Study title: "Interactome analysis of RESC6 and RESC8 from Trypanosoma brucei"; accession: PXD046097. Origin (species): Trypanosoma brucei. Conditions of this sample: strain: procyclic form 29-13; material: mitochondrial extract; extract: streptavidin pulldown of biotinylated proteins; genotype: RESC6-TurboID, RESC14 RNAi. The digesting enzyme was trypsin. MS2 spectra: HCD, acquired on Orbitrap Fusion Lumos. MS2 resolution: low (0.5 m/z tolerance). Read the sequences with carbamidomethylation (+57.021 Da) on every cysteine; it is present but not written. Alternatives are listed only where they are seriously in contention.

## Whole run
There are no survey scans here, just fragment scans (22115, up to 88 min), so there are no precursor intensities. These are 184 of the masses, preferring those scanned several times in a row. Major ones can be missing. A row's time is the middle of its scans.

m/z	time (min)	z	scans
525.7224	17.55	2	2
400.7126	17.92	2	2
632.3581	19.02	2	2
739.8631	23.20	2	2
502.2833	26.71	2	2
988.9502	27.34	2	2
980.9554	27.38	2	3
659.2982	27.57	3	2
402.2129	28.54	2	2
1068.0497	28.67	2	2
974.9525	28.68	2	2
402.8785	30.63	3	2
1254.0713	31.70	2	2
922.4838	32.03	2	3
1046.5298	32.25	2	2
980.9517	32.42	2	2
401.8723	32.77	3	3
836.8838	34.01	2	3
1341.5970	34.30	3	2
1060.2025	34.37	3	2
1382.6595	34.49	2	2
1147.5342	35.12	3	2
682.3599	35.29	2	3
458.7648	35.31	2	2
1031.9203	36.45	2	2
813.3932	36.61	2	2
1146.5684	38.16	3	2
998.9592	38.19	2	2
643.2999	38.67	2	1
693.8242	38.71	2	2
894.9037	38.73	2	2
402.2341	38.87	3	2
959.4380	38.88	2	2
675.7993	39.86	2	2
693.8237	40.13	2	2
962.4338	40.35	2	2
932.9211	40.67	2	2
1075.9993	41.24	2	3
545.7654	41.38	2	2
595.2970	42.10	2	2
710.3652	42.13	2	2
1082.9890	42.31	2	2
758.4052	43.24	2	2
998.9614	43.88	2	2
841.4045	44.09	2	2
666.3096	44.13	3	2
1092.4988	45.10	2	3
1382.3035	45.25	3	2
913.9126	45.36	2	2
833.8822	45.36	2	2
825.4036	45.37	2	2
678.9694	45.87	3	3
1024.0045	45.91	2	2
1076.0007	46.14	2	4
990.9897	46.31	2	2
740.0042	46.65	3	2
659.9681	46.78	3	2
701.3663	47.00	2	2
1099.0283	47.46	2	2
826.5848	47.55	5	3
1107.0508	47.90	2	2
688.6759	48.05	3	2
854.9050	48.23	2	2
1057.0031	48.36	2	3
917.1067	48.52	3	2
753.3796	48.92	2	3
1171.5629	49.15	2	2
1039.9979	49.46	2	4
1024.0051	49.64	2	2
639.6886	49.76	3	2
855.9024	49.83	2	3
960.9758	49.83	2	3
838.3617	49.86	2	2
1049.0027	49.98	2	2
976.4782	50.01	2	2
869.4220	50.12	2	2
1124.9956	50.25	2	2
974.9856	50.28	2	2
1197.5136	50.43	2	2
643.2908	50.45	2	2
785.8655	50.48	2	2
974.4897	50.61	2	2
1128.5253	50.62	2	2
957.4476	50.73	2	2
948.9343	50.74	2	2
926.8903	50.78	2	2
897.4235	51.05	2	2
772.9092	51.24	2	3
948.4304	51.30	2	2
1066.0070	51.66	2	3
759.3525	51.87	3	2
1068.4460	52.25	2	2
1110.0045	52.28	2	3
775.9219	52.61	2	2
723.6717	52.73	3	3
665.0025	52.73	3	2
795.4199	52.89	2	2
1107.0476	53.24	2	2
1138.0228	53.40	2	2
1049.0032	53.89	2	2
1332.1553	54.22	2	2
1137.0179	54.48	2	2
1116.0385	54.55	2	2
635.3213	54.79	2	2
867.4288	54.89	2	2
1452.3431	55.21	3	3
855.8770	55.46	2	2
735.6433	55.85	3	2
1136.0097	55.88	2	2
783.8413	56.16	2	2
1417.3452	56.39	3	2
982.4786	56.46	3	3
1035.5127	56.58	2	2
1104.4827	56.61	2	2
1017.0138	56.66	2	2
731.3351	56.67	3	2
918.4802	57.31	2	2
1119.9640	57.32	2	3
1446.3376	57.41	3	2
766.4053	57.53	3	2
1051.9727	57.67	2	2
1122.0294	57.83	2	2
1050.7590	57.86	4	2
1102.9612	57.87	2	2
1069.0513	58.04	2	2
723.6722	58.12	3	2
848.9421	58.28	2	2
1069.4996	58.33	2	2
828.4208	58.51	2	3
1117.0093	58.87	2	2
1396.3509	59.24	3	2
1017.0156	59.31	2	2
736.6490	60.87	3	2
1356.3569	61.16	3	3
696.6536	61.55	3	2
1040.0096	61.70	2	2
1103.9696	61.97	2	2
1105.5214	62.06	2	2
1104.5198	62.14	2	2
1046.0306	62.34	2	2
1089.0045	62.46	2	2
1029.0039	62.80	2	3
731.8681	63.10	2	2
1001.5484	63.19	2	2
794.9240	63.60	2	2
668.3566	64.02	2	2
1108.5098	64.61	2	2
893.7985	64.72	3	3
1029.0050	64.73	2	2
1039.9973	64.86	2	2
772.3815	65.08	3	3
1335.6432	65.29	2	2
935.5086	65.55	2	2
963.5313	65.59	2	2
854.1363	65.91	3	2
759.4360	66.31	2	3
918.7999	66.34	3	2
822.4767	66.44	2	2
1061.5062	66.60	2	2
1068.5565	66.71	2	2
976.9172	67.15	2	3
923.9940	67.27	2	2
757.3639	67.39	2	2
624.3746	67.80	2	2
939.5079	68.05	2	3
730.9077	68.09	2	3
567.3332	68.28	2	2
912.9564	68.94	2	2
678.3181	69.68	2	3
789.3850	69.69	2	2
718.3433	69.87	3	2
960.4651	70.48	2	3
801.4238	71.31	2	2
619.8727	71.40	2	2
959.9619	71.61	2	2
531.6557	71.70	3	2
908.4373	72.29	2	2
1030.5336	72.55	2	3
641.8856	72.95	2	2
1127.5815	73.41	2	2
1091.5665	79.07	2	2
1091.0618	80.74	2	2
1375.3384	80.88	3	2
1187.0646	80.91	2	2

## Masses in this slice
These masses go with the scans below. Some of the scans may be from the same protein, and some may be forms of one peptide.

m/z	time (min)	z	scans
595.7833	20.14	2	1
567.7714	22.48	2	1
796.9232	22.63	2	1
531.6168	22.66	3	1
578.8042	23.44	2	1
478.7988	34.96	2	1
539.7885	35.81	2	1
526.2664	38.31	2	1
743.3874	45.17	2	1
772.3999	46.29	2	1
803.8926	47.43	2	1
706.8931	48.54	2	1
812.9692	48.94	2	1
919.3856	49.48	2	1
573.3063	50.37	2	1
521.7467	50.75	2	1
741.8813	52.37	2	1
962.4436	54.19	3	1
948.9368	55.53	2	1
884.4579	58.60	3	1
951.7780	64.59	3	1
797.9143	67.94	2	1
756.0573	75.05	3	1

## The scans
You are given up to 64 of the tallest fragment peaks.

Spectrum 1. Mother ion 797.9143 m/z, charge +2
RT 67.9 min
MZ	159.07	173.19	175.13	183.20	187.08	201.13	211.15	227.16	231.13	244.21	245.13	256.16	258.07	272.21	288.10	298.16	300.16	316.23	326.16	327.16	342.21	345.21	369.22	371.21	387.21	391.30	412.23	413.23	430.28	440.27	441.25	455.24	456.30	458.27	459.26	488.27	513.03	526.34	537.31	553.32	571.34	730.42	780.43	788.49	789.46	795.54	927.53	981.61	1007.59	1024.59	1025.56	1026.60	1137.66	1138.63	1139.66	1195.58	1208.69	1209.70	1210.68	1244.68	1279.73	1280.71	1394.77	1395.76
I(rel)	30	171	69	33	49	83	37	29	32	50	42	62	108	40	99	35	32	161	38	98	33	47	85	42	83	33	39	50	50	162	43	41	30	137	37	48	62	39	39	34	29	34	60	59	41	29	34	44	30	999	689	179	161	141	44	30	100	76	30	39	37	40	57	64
Marked peaks: 175.13 is y1 +R | 488.27 is y4 +LAE | 780.43 is y6 +YE | 927.53 is y7 +F | 1024.59 is y8 +P | 1137.66 is y9 +L | 1208.69 is y10 +A | 1279.73 is y11 +A | 1394.77 is y12 +D | 201.13 is b2 +SL | 316.23 is b3 +D | 387.21 is b4 +A | 458.27 is b5 +A | 571.34 is b6 +L | 1007.59 is y8-NH3 | 183.20 is b2-H2O | 298.16 is b3-H2O | 369.22 is b4-H2O | 440.27 is b5-H2O | 553.32 is b6-H2O | 173.19 is a2 | 288.10 is a3 | 430.28 is a5 | 459.26 is b5+i | 1025.56 is y8+i | 1138.63 is y9+i | 1209.70 is y10+i
Peptide: SLDAALPFYELAER (confidence 0.99)
From: MRP protein, putative (Tb11.01.3600, Q383A7)

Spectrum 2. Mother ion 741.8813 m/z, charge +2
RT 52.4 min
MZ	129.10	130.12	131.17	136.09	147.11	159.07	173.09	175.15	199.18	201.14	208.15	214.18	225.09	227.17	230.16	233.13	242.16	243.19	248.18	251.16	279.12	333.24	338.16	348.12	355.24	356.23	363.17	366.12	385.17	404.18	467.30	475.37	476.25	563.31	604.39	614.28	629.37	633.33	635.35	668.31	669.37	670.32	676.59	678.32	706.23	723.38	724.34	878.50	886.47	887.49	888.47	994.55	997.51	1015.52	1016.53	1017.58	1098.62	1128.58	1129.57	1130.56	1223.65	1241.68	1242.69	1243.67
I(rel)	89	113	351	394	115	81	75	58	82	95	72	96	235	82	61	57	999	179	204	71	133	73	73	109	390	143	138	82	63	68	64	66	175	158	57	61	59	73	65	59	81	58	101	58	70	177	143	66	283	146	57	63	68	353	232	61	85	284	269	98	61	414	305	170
Marked peaks: 147.11 is y1 +K | 248.18 is y2 +T | 363.17 is y3 +D | 476.25 is y4 +L | 563.31 is y5 +S | 723.38 is y6 +C | 886.47 is y7 +Y | 1015.52 is y8 +E | 1128.58 is y9 +L | 1241.68 is y10 +L | 242.16 is b2 +IQ | 355.24 is b3 +L | 129.10 is y1-H2O | 130.12 is y1-NH3 | 230.16 is y2-H2O | 706.23 is y6-NH3 | 997.51 is y8-H2O | 1223.65 is y10-H2O | 676.59 is y11-H2O²⁺ | 225.09 is b2-NH3 | 338.16 is b3-NH3 | 214.18 is a2 | 136.09 is Y immonium | 887.49 is y7+i | 1016.53 is y8+i | 1242.69 is y10+i
Peptide: IQLLEYCSLDTK (confidence 0.99)
From: DUF2779 domain-containing protein (Tb11.02.4660, Q384Y7)

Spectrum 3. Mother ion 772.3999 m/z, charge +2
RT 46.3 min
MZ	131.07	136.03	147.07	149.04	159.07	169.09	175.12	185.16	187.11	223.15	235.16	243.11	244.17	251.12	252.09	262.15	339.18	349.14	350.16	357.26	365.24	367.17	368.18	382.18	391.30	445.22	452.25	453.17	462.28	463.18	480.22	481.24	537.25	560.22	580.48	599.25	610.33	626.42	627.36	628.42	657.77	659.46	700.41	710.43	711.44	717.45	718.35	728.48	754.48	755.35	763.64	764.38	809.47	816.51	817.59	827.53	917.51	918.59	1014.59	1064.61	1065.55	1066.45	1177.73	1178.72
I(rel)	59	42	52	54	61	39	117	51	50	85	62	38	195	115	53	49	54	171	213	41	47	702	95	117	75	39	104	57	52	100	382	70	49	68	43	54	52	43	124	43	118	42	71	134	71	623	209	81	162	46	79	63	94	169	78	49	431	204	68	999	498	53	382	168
Marked peaks: 175.12 is y1 +R | 262.15 is y2 +S | 717.45 is y7 | 816.51 is y8 +V | 917.51 is y9 +T | 1064.61 is y10 +F | 1177.73 is y11 +L | 657.77 is y12²⁺ +H | 367.17 is b3 +DNH | 480.22 is b4 +L | 627.36 is b5 +F | 728.48 is b6 +T | 827.53 is b7 +V | 244.17 is y2-H2O | 349.14 is b3-H2O | 350.16 is b3-NH3 | 462.28 is b4-H2O | 463.18 is b4-NH3 | 610.33 is b5-NH3 | 710.43 is b6-H2O | 809.47 is b7-H2O | 339.18 is a3 | 452.25 is a4 | 599.25 is a5 | 368.18 is b3+i | 481.24 is b4+i | 628.42 is b5+i | 718.35 is y7+i | 817.59 is y8+i | 918.59 is y9+i | 1065.55 is y10+i | 1178.72 is y11+i
Peptide: DNHLFTVPSTAVSR (confidence 0.99)
From: DUF2779 domain-containing protein (Tb11.02.4660, Q384Y7)

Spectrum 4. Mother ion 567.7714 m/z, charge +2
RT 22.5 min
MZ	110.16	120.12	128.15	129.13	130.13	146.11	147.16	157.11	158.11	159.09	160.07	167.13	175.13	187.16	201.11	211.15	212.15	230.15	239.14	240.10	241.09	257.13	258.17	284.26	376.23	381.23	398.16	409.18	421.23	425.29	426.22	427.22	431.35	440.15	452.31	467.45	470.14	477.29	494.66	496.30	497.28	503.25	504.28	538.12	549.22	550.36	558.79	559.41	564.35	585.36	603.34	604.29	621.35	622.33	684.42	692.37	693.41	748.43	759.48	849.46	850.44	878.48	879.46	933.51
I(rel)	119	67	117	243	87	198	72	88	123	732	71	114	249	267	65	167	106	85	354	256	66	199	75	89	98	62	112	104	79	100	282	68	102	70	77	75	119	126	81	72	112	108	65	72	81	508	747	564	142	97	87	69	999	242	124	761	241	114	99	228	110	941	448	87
Marked peaks: 175.13 is y1 +R | 376.23 is y3 +SN | 477.29 is y4 +T | 564.35 is y5 +S | 621.35 is y6 +G | 692.37 is y7 +A | 878.48 is y8 +W | 257.13 is b2 +QQ | 759.48 is b7 | 157.11 is y1-H2O | 158.11 is y1-NH3 | 603.34 is y6-H2O | 239.14 is b2-H2O | 425.29 is b3-H2O | 426.22 is b3-NH3 | 496.30 is b4-H2O | 497.28 is b4-NH3 | 558.79 is precursor-H2O²⁺ | 159.09 is W immonium | 427.22 is b3-NH3+i | 622.33 is y6+i | 693.41 is y7+i | 879.46 is y8+i
Peptide: QQWAGSTSNR (confidence 0.99)
From: DUF2779 domain-containing protein (Tb11.02.4660, Q384Y7)

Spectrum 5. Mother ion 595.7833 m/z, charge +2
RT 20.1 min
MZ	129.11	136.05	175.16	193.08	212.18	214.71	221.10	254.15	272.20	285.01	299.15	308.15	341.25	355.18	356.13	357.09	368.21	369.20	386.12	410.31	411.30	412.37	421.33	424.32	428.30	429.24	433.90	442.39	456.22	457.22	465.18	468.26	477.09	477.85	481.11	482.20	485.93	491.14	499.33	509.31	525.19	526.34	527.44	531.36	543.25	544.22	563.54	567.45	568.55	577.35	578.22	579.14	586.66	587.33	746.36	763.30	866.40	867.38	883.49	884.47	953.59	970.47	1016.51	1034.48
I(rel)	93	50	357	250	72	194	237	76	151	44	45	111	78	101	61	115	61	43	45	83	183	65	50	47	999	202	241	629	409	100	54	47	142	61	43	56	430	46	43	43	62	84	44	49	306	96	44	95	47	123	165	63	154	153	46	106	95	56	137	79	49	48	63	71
Marked peaks: 175.16 is y1 +R | 428.30 is y3 +PR | 543.25 is y4 +D | 883.49 is y7 +PNE | 442.39 is y7²⁺ | 970.47 is y8 +S | 485.93 is y8²⁺ | 567.45 is y9²⁺ +Y | 221.10 is b2 +GY | 308.15 is b3 +S | 763.30 is b7 | 1016.51 is b9 +PR | 410.31 is y3-H2O | 411.30 is y3-NH3 | 526.34 is y4-NH3 | 866.40 is y7-NH3 | 746.36 is b7-NH3 | 193.08 is a2 | 586.66 is precursor-H2O²⁺ | 136.05 is Y immonium | 412.37 is y3-NH3+i | 429.24 is y3+i | 544.22 is y4+i | 867.38 is y7-NH3+i | 884.47 is y7+i
Peptide: GYSPNEDPRR (confidence 0.99)
From: DUF2779 domain-containing protein (Tb11.02.4660, Q384Y7)

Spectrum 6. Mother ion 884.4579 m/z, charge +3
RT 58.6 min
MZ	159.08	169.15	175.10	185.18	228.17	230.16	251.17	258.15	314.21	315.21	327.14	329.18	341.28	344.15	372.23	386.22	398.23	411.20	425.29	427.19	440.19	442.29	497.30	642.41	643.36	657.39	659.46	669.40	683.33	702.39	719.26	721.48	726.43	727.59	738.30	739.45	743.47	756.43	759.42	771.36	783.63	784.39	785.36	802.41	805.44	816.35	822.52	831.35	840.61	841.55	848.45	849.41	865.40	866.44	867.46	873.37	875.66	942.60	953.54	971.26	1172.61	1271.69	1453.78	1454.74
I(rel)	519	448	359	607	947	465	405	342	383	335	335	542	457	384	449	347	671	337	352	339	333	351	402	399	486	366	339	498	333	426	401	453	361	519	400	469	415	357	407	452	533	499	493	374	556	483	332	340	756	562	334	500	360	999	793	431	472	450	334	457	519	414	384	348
Marked peaks: 175.10 is y1 +R | 702.39 is y6 | 816.35 is y7 +N | 953.54 is y8 +H | 1453.78 is y13 | 727.59 is y13²⁺ | 840.61 is y15²⁺ +II | 971.26 is y17²⁺ +NF | 771.36 is y20³⁺ +EQI | 341.28 is b3 +VIQ | 228.17 is y2-H2O | 185.18 is a2 | 1454.74 is y13+i
Peptide: VIQEQINFIIGNTDLHNVENNAR (confidence 0.90)
From: NOT1 (Tb10.70.6450, Q38C90)

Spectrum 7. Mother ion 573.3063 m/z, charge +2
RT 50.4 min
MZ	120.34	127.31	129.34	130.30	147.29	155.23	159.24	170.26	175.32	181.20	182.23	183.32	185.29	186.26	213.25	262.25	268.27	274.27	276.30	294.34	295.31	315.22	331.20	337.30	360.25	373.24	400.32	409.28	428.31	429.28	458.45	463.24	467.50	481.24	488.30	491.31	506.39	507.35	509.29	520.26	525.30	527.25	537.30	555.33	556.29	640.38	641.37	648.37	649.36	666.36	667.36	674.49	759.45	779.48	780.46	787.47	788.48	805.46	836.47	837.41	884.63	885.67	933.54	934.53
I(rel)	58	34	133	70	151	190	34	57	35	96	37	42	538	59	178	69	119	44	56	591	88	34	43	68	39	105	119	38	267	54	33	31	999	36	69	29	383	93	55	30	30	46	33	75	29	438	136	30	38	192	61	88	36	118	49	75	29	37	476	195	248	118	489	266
Marked peaks: 147.29 is y1 +K | 294.34 is y2 +F | 409.28 is y3 +D | 506.39 is y4 +P | 666.36 is y5 +C | 779.48 is y6 +L | 836.47 is y7 +G | 933.54 is y8 +P | 467.50 is y8²⁺ | 213.25 is b2 +VL | 640.38 is b6 | 276.30 is y2-H2O | 488.30 is y4-H2O | 648.37 is y5-H2O | 649.36 is y5-NH3 | 185.29 is a2 | 507.35 is y4+i | 641.37 is b6+i | 667.36 is y5+i | 780.46 is y6+i | 837.41 is y7+i | 934.53 is y8+i
Peptide: VLPGLCPDFK (confidence 0.99)
From: DUF2779 domain-containing protein (Tb11.02.4660, Q384Y7)

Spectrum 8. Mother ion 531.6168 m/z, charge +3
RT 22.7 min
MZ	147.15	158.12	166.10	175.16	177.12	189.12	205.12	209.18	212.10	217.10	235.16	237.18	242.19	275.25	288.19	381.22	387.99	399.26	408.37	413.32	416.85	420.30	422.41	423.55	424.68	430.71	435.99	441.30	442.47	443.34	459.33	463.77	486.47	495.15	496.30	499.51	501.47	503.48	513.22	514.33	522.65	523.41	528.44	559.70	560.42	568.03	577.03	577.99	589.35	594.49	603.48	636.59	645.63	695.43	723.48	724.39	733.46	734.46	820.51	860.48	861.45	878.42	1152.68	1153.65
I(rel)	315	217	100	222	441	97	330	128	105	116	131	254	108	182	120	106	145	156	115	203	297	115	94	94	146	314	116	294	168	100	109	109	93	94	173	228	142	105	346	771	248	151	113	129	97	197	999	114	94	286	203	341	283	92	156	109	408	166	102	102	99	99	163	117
Marked peaks: 147.15 is y1 +K | 275.25 is y2 +K | 589.35 is y5 +NSL | 733.46 is y7 +GS | 435.99 is y8²⁺ +H | 528.44 is y10²⁺ +NA | 1152.68 is y11 +P | 577.03 is y11²⁺ | 645.63 is y12²⁺ +H | 205.12 is b2 +GF | 441.30 is b4 +VH | 723.48 is b7 +PNA | 860.48 is b8 +H | 430.71 is b8²⁺ | 459.33 is b9²⁺ +G | 559.70 is b11²⁺ +SN | 603.48 is b12²⁺ +S | 636.59 is y12-H2O²⁺ | 594.49 is b12-H2O²⁺ | 177.12 is a2 | 734.46 is y7+i | 1153.65 is y11+i
Peptide: GFVHPNAHGSNSLKK (confidence 0.99)
From: DUF2779 domain-containing protein (Tb11.02.4660, Q384Y7)

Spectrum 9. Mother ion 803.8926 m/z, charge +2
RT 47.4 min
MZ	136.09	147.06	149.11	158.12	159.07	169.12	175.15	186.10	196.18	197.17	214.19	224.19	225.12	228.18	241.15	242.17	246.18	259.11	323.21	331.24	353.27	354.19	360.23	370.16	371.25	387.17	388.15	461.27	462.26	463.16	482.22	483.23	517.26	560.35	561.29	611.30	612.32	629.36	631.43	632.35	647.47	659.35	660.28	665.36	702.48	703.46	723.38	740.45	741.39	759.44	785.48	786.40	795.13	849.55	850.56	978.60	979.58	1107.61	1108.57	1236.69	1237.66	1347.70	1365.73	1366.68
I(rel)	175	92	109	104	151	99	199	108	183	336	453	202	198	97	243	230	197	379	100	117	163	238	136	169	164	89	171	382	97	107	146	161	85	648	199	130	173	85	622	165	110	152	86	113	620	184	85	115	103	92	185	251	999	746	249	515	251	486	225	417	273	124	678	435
Marked peaks: 175.15 is y1 +R | 246.18 is y2 +A | 360.23 is y3 +N | 461.27 is y4 +T | 560.35 is y5 +V | 631.43 is y6 +A | 702.48 is y7 +A | 849.55 is y8 +F | 978.60 is y9 +E | 1107.61 is y10 +E | 1236.69 is y11 +E | 1365.73 is y12 +E | 242.17 is b2 +QL | 371.25 is b3 +E | 629.36 is b5 +EE | 158.12 is y1-NH3 | 228.18 is y2-H2O | 1347.70 is y12-H2O | 224.19 is b2-H2O | 353.27 is b3-H2O | 354.19 is b3-NH3 | 482.22 is b4-H2O | 483.23 is b4-NH3 | 611.30 is b5-H2O | 612.32 is b5-NH3 | 214.19 is a2 | 795.13 is precursor-H2O²⁺ | 462.26 is y4+i | 561.29 is y5+i | 632.35 is y6+i | 703.46 is y7+i | 850.56 is y8+i | 979.58 is y9+i | 1108.57 is y10+i | 1237.66 is y11+i | 1366.68 is y12+i
Peptide: QLEEEEFAAVTNAR (confidence 0.99)
From: DUF2779 domain-containing protein (Tb11.02.4660, Q384Y7)

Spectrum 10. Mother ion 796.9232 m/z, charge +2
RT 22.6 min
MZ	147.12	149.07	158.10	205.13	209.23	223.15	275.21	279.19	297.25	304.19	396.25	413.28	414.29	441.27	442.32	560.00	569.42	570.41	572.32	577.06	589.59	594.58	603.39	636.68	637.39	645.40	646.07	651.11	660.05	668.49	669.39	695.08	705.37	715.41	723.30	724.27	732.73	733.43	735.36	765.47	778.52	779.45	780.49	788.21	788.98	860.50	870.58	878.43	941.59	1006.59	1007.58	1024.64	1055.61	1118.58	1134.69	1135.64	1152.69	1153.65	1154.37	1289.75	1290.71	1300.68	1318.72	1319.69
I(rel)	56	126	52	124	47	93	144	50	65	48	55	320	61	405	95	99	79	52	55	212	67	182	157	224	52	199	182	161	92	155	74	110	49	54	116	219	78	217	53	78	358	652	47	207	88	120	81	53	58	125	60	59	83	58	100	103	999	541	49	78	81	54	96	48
The same neutral mass as scan 8, in a different charge state and at about the same time. Shared peaks include scan 8's b12²⁺, y1, y2, y5, y7, y11, y11²⁺ and y12²⁺.
Marked peaks: 147.12 is y1 +K | 275.21 is y2 +K | 589.59 is y5 +NSL | 733.43 is y7 +GS | 870.58 is y8 +H | 941.59 is y9 +A | 1055.61 is y10 +N | 1152.69 is y11 +P | 577.06 is y11²⁺ | 1289.75 is y12 +H | 645.40 is y12²⁺ | 695.08 is y13²⁺ +V | 205.13 is b2 +GF | 304.19 is b3 +V | 441.27 is b4 +H | 723.30 is b7 +PNA | 860.50 is b8 +H | 1118.58 is b11 +GSN | 560.00 is b11²⁺ | 603.39 is b12²⁺ +S | 1318.72 is b13 +L | 660.05 is b13²⁺ | 572.32 is y5-NH3 | 715.41 is y7-H2O | 1134.69 is y11-H2O | 1135.64 is y11-NH3 | 705.37 is b7-H2O | 1300.68 is b13-H2O | 413.28 is a4 | 1290.71 is a13 | 788.21 is precursor-H2O²⁺ | 442.32 is b4+i | 1153.65 is y11+i | 1319.69 is b13+i
Peptide: GFVHPNAHGSNSLKK (confidence 0.99)
From: DUF2779 domain-containing protein (Tb11.02.4660, Q384Y7)

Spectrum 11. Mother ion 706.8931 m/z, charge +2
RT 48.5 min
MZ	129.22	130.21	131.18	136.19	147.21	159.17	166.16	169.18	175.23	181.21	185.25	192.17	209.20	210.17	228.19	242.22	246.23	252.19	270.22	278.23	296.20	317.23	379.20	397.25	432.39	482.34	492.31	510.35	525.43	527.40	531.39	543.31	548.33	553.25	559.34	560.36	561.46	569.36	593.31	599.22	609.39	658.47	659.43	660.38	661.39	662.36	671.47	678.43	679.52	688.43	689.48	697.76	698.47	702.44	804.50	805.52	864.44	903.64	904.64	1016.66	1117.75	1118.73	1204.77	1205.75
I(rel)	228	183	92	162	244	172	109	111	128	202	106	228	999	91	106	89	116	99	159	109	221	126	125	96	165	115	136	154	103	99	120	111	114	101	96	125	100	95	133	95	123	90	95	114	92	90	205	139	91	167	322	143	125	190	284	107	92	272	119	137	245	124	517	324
Marked peaks: 147.21 is y1 +K | 246.23 is y2 +V | 317.23 is y3 +A | 432.39 is y4 +D | 531.39 is y5 +V | 804.50 is y8 +SSV | 903.64 is y9 +V | 1016.66 is y10 +L | 1117.75 is y11 +T | 1204.77 is y12 +S | 671.47 is y13²⁺ +H | 209.20 is b2 +AH | 296.20 is b3 +S | 397.25 is b4 +T | 510.35 is b5 +L | 609.39 is b6 +V | 129.22 is y1-H2O | 228.19 is y2-H2O | 278.23 is b3-H2O | 379.20 is b4-H2O | 492.31 is b5-H2O | 678.43 is b7-H2O | 181.21 is a2 | 482.34 is a5 | 805.52 is y8+i | 904.64 is y9+i | 1118.73 is y11+i | 1205.75 is y12+i
Peptide: AHSTLVSSVVDAVK (confidence 0.99)
From: DUF2779 domain-containing protein (Tb11.02.4660, Q384Y7)

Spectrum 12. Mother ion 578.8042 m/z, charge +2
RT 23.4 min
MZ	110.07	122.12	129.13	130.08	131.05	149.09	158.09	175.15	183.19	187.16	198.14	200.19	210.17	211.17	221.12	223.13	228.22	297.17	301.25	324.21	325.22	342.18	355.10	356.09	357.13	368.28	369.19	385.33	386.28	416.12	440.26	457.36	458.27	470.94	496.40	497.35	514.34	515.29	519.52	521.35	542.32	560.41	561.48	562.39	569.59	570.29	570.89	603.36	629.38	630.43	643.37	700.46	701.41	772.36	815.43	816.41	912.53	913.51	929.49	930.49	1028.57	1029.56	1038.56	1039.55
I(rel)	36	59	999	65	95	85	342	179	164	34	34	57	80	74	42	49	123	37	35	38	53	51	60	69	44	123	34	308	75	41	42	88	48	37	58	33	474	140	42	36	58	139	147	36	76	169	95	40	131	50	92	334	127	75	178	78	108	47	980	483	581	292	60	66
Marked peaks: 175.15 is y1 +R | 385.33 is y3 +PL | 514.34 is y4 +E | 629.38 is y5 +D | 700.46 is y6 +A | 815.43 is y7 +D | 929.49 is y8 +N | 1028.57 is y9 +V | 228.22 is b2 +KV | 342.18 is b3 +N | 457.36 is b4 +D | 643.37 is b6 +AD | 772.36 is b7 +E | 368.28 is y3-NH3 | 496.40 is y4-H2O | 912.53 is y8-NH3 | 210.17 is b2-H2O | 324.21 is b3-H2O | 325.22 is b3-NH3 | 440.26 is b4-NH3 | 200.19 is a2 | 369.19 is y3-NH3+i | 386.28 is y3+i | 515.29 is y4+i | 630.43 is y5+i | 701.41 is y6+i | 816.41 is y7+i | 913.51 is y8-NH3+i | 930.49 is y8+i | 1029.56 is y9+i
Peptide: KVNDADEPLR (confidence 0.99)
From: DUF2779 domain-containing protein (Tb11.02.4660, Q384Y7)

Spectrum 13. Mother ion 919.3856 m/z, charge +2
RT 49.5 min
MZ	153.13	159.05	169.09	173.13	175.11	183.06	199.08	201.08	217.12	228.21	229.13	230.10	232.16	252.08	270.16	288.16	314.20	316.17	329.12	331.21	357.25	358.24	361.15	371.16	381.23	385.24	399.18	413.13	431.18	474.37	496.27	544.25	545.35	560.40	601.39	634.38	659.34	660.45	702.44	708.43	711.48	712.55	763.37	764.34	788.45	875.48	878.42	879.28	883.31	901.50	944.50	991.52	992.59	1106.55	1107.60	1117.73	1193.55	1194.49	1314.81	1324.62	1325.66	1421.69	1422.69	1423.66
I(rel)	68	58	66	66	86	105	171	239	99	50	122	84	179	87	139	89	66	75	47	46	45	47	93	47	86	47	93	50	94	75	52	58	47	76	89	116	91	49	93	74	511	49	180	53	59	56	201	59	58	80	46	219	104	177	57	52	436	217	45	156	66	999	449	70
Marked peaks: 175.11 is y1 +R | 232.16 is y2 +G | 361.15 is y3 +E | 474.37 is y4 +L | 634.38 is y5 +C | 763.37 is y6 +E | 878.42 is y7 +D | 991.52 is y8 +L | 1106.55 is y9 +D | 1193.55 is y10 +S | 1324.62 is y11 +M | 1421.69 is y12 +P | 711.48 is y12²⁺ | 201.08 is b2 +EA | 288.16 is b3 +S | 702.44 is y12-H2O²⁺ | 183.06 is b2-H2O | 270.16 is b3-H2O | 399.18 is b4-H2O | 173.13 is a2 | 764.34 is y6+i | 879.28 is y7+i | 992.59 is y8+i | 1107.60 is y9+i | 1194.49 is y10+i | 1325.66 is y11+i | 1422.69 is y12+i
Peptide: EASEPMSDLDECLEGR (confidence 0.99)
From: DUF2779 domain-containing protein (Tb11.02.4660, Q384Y7)

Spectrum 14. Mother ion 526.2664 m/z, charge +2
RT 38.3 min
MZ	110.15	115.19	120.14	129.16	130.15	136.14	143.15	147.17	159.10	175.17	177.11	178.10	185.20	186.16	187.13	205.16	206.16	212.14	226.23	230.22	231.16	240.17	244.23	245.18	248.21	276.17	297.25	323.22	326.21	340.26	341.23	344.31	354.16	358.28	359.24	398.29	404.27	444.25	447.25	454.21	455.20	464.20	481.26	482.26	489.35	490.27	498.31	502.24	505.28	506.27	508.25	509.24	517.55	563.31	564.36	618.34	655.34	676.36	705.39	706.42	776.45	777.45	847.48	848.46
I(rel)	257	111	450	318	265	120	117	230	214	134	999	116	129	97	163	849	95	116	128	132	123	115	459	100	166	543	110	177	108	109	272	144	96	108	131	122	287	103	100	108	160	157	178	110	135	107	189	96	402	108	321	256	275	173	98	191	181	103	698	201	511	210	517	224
Marked peaks: 147.17 is y1 +K | 244.23 is y2 +P | 404.27 is y3 +C | 505.28 is y4 +T | 618.34 is y5 +L | 705.39 is y6 +S | 776.45 is y7 +A | 847.48 is y8 +A | 205.16 is b2 +GF | 276.17 is b3 +A | 129.16 is y1-H2O | 226.23 is y2-H2O | 187.13 is b2-H2O | 177.11 is a2 | 248.21 is a3 | 517.55 is precursor-H2O²⁺ | 120.14 is F immonium | 506.27 is y4+i | 706.42 is y6+i | 777.45 is y7+i | 848.46 is y8+i
Peptide: GFAASLTCPK (confidence 0.99)
From: DUF2779 domain-containing protein (Tb11.02.4660, Q384Y7)

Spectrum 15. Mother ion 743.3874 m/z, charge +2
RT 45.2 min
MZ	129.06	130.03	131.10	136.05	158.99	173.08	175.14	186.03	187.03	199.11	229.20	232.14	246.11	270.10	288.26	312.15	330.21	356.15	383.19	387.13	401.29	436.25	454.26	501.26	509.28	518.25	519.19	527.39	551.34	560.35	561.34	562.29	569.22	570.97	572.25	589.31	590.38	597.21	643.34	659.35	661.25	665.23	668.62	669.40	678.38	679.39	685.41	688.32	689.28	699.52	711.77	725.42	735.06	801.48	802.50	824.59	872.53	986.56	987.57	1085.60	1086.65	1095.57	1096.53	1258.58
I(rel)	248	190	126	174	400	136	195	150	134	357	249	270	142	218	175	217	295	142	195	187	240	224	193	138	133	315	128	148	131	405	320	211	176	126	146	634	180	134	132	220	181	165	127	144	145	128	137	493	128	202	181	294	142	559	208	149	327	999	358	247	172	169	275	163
Marked peaks: 175.14 is y1 +R | 232.14 is y2 +G | 518.25 is y5 +GND | 589.31 is y6 +A | 688.32 is y7 +V | 801.48 is y8 +L | 872.53 is y9 +A | 986.56 is y10 +N | 1085.60 is y11 +V | 229.20 is b2 +ID | 330.21 is b3 +T | 401.29 is b4 +A | 685.41 is b7 +VNA | 501.26 is y5-NH3 | 572.25 is y6-NH3 | 312.15 is b3-H2O | 383.19 is b4-H2O | 519.19 is y5+i | 590.38 is y6+i | 689.28 is y7+i | 802.50 is y8+i | 987.57 is y10+i | 1086.65 is y11+i
Peptide: IDTAVNALVAGNDGR (confidence 0.99)
From: MRP protein, putative (Tb11.01.3600, Q383A7)

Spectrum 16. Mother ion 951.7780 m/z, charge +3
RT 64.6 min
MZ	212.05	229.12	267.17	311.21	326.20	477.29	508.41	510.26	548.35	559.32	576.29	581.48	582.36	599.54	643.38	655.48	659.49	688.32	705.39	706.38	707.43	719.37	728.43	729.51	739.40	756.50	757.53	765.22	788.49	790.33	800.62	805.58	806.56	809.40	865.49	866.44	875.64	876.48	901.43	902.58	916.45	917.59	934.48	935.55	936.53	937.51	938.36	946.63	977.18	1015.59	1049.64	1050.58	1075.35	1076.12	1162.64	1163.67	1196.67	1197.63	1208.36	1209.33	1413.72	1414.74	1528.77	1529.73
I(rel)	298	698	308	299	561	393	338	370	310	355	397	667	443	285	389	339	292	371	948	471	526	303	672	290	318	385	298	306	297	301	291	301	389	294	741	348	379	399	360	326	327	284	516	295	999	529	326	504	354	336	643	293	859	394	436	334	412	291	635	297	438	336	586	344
Marked peaks: 510.26 is y4 | 581.48 is y5 +A | 728.43 is y6 +F | 865.49 is y7 +H | 936.53 is y8 +A | 1049.64 is y9 +I | 1196.67 is y10 +F | 1413.72 is y12 +GC | 707.43 is y12²⁺ | 1528.77 is y13 +D | 765.22 is y13²⁺ | 977.18 is y16²⁺ +NFY | 1075.35 is y18²⁺ +PV | 1208.36 is y20²⁺ +HE | 229.12 is b2 +NN | 326.20 is b3 +P | 576.29 is b5 +LH | 705.39 is b6 +E | 901.43 is b8 +PV | 1015.59 is b9 +N | 508.41 is b9²⁺ | 1162.64 is b10 +F | 212.05 is b2-NH3 or y3²⁺ | 706.38 is b6+i | 729.51 is y6+i | 866.44 is y7+i | 937.51 is y8+i | 1050.58 is y9+i | 1163.67 is b10+i | 1197.63 is y10+i | 1414.74 is y12+i | 1529.73 is y13+i
Peptide: NNPLHEPVNFYDGCFIAHFASFEK (confidence 0.99)
From: DUF2779 domain-containing protein (Tb11.02.4660, Q384Y7)

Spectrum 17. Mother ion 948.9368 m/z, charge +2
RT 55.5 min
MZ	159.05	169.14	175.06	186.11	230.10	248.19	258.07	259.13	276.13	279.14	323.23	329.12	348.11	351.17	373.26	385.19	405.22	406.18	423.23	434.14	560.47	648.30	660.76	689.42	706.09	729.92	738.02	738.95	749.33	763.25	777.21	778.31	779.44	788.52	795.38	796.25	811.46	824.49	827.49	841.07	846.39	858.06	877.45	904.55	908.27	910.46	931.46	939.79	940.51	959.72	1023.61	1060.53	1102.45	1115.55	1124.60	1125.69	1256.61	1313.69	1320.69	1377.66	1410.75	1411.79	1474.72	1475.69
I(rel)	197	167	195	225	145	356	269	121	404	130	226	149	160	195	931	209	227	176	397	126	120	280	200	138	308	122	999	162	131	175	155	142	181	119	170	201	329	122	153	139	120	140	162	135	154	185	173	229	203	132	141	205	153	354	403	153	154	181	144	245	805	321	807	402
Marked peaks: 175.06 is y1 +R | 373.26 is y3 +PT | 648.30 is y5 +CD | 763.25 is y6 +D | 910.46 is y7 +M(+15.99) | 1124.60 is y9 +TL | 1320.69 is y11 +PV | 660.76 is y11²⁺ | 1377.66 is y12 +G | 689.42 is y12²⁺ | 1474.72 is y13 +P | 738.02 is y13²⁺ | 811.46 is y14²⁺ +F | 423.23 is b3 +QFF | 258.07 is b2-H2O | 405.22 is b3-H2O | 248.19 is a2 | 276.13 is b2 or y2 | 939.79 is precursor-H2O²⁺ | 1125.69 is y9+i | 1475.69 is y13+i
Peptide: QFFPGPVTLM(+15.99)DCDPTR (confidence 0.98)
From: DUF2779 domain-containing protein (Tb11.02.4660, Q384Y7)

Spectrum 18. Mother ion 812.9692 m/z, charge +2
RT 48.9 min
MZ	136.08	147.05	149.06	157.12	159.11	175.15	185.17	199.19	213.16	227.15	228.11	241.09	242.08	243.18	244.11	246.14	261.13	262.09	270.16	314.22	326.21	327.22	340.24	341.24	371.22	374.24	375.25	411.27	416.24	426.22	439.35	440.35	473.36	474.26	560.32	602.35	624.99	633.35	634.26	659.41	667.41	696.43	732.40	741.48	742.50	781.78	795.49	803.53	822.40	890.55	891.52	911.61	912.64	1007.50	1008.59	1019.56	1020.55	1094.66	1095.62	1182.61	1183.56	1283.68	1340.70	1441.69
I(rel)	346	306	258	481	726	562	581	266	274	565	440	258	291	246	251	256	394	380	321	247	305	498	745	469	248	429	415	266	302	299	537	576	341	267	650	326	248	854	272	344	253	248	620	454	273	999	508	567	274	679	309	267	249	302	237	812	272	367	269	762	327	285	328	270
Marked peaks: 175.15 is y1 +R | 416.24 is y3 +LK | 741.48 is y6 +PLD | 911.61 is y8 +AV | 1094.66 is b11 | 157.12 is y1-H2O | 822.40 is y7-H2O | 326.21 is b3-H2O | 696.43 is b7-H2O | 742.50 is y6+i | 1095.62 is b11+i
Peptide: LETAAEVAVPLDLKR (confidence 0.90)
From: DUF2779 domain-containing protein (Tb11.02.4660, Q384Y7)

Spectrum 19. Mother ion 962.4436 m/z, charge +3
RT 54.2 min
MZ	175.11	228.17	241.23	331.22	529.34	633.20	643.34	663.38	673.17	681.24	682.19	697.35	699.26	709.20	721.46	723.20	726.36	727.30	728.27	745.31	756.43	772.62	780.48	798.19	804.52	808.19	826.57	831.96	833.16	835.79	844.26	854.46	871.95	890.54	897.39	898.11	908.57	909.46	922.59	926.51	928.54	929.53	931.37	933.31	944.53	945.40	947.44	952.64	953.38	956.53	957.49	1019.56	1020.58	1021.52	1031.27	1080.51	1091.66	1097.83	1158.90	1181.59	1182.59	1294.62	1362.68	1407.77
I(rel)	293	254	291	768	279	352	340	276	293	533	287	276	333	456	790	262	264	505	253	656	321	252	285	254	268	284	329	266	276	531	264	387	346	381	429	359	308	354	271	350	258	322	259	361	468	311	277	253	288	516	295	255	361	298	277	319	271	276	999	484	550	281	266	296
Marked peaks: -
Peptide: unidentified

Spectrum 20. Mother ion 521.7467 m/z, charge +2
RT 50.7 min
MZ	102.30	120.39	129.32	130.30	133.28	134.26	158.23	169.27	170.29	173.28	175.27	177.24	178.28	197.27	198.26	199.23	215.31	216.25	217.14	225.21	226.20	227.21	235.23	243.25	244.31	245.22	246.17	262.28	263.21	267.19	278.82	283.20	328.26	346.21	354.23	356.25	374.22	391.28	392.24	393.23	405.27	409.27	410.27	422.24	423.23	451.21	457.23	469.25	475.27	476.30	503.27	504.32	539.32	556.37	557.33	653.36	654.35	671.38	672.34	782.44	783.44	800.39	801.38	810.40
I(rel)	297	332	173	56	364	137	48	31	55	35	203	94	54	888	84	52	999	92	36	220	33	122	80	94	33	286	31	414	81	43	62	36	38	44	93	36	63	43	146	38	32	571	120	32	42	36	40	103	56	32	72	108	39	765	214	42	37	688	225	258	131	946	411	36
Marked peaks: 175.27 is y1 +R | 262.28 is y2 +S | 409.27 is y3 +F | 556.37 is y4 +F | 278.82 is y4²⁺ | 671.38 is y5 +D | 800.39 is y6 +E | 243.25 is b2 +EI | 158.23 is y1-NH3 | 245.22 is y2-NH3 | 391.28 is y3-H2O | 392.24 is y3-NH3 | 539.32 is y4-NH3 | 653.36 is y5-H2O | 782.44 is y6-H2O | 225.21 is b2-H2O | 354.23 is b3-H2O | 469.25 is b4-H2O | 215.31 is a2 | 393.23 is y3-NH3+i | 410.27 is y3+i | 557.33 is y4+i | 672.34 is y5+i | 801.38 is y6+i
Peptide: EIEDFFSR (confidence 0.99)
From: DUF2779 domain-containing protein (Tb11.02.4660, Q384Y7)

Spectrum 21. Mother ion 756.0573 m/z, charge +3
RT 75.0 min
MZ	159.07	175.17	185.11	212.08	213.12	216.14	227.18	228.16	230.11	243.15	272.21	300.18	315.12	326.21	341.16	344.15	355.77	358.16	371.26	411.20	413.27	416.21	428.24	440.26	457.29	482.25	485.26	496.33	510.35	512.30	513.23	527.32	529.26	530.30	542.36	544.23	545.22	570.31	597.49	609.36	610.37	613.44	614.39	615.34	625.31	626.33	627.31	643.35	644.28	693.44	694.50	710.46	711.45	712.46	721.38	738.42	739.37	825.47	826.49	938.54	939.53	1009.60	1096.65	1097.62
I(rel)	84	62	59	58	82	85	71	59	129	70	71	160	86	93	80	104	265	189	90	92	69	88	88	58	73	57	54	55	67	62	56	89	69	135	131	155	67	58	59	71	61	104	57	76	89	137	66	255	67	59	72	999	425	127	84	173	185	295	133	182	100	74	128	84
Marked peaks: 175.17 is y1 +R | 371.26 is y3 +PV | 485.26 is y4 +N | 243.15 is y4²⁺ | 542.36 is y5 +G | 613.44 is y6 +A | 710.46 is y7 +P | 355.77 is y7²⁺ | 825.47 is y8 +D | 413.27 is y8²⁺ | 938.54 is y9 +L | 1009.60 is y10 +A | 1096.65 is y11 +S | 230.11 is b2 +DN | 358.16 is b3 +Q | 544.23 is b4 +W | 643.35 is b5 +V | 721.38 is b13²⁺ | 693.44 is y7-NH3 | 496.33 is y10-H2O²⁺ | 212.08 is b2-H2O | 213.12 is b2-NH3 | 341.16 is b3-NH3 | 527.32 is b4-NH3 | 625.31 is b5-H2O | 738.42 is b6-H2O | 739.37 is b6-NH3 | 615.34 is a5 | 159.07 is W immonium | 545.22 is b4+i | 644.28 is b5+i | 711.45 is y7+i | 826.49 is y8+i | 939.53 is y9+i | 1097.62 is y11+i
Peptide: DNQWVILETASALDPAGNPVR (confidence 0.99)
From: DUF2779 domain-containing protein (Tb11.02.4660, Q384Y7)

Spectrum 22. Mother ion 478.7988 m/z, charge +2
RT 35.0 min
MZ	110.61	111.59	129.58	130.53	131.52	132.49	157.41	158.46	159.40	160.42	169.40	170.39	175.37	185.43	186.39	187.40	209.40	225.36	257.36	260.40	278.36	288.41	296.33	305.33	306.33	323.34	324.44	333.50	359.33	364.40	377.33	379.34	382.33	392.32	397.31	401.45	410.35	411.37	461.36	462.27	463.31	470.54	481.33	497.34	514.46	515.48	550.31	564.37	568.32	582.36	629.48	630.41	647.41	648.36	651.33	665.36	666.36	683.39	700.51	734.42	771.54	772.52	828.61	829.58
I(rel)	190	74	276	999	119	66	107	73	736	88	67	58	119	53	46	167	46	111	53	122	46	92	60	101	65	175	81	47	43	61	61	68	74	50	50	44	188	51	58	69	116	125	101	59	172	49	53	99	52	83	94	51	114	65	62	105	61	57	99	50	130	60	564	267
Marked peaks: 288.41 is y2 +LR | 401.45 is y3 +I | 514.46 is y4 +I | 629.48 is y5 +D | 700.51 is y6 +A | 771.54 is y7 +A | 828.61 is y8 +G | 257.36 is b3 +KGA | 497.34 is y4-NH3 | 683.39 is y6-NH3 | 515.48 is y4+i | 630.41 is y5+i | 772.52 is y7+i | 829.58 is y8+i
Peptide: KGAADIILR (confidence 0.99)
From: DUF2779 domain-containing protein (Tb11.02.4660, Q384Y7)

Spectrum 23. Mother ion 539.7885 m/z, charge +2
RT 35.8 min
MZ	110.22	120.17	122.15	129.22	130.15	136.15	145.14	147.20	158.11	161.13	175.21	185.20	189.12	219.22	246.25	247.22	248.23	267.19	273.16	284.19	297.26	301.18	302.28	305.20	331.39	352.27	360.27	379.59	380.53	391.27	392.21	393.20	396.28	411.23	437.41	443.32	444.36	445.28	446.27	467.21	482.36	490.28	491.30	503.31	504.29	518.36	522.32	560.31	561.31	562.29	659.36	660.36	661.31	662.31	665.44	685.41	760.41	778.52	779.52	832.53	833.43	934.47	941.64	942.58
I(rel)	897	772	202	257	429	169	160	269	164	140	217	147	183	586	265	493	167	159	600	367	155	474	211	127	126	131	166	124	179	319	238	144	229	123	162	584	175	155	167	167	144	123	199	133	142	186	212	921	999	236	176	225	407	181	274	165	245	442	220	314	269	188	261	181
Marked peaks: 147.20 is y1 +K | 246.25 is y2 +V | 360.27 is y4 +GG | 518.36 is y6 +GT | 665.44 is y7 +F | 778.52 is y8 +L | 941.64 is y9 +Y | 301.18 is b2 +HY | 561.31 is b4 +LF | 129.22 is y1-H2O | 130.15 is y1-NH3 | 396.28 is b3-H2O | 273.16 is a2 | 120.17 is F immonium | 136.15 is Y immonium | 562.29 is b4+i | 779.52 is y8+i | 942.58 is y9+i
Peptide: HYLFGTGGVK (confidence 0.99)
From: MRP protein, putative (Tb11.01.3600, Q383A7)

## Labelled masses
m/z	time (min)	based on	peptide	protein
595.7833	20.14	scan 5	GYSPNEDPRR	DUF2779 domain-containing protein (Q384Y7)
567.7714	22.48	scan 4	QQWAGSTSNR	DUF2779 domain-containing protein (Q384Y7)
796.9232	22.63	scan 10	GFVHPNAHGSNSLKK	DUF2779 domain-containing protein (Q384Y7)
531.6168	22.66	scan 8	GFVHPNAHGSNSLKK	DUF2779 domain-containing protein (Q384Y7)
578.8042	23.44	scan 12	KVNDADEPLR	DUF2779 domain-containing protein (Q384Y7)
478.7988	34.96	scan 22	KGAADIILR	DUF2779 domain-containing protein (Q384Y7)
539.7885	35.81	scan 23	HYLFGTGGVK	MRP protein, putative (Q383A7)
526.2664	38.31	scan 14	GFAASLTCPK	DUF2779 domain-containing protein (Q384Y7)
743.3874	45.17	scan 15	IDTAVNALVAGNDGR	MRP protein, putative (Q383A7)
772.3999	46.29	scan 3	DNHLFTVPSTAVSR	DUF2779 domain-containing protein (Q384Y7)
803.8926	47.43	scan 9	QLEEEEFAAVTNAR	DUF2779 domain-containing protein (Q384Y7)
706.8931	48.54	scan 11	AHSTLVSSVVDAVK	DUF2779 domain-containing protein (Q384Y7)
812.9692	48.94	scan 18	LETAAEVAVPLDLKR	DUF2779 domain-containing protein (Q384Y7)
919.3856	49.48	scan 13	EASEPMSDLDECLEGR	DUF2779 domain-containing protein (Q384Y7)
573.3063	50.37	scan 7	VLPGLCPDFK	DUF2779 domain-containing protein (Q384Y7)
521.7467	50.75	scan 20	EIEDFFSR	DUF2779 domain-containing protein (Q384Y7)
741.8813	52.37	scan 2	IQLLEYCSLDTK	DUF2779 domain-containing protein (Q384Y7)
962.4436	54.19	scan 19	unknown	-
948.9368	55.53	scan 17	QFFPGPVTLM(+15.99)DCDPTR	DUF2779 domain-containing protein (Q384Y7)
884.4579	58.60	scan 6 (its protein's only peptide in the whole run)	VIQEQINFIIGNTDLHNVENNAR	NOT1 (Q38C90) (rests on one peptide)
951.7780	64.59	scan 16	NNPLHEPVNFYDGCFIAHFASFEK	DUF2779 domain-containing protein (Q384Y7)
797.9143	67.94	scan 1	SLDAALPFYELAER	MRP protein, putative (Q383A7)
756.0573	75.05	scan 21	DNQWVILETASALDPAGNPVR	DUF2779 domain-containing protein (Q384Y7)

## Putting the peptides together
- Scans 1, 15 and 23: 3 peptides of MRP protein, putative (Tb11.01.3600, Q383A7). These scans cover residues 198-207 and 244-272 of its 284 residues.
- Scans 2, 3, 4, 5, 7, 8, 9, 10, 11, 12, 13, 14, 16, 17, 18, 20, 21 and 22: 17 peptides of DUF2779 domain-containing protein (Tb11.02.4660, Q384Y7). These scans cover residues 6-29, 37-52, 84-93, 205-213, 225-245, 295-309, 317-332, 391-400, 544-557, 605-612, 670-679, 715-728, 744-767, 799-823 and 918-929 of its 967 residues.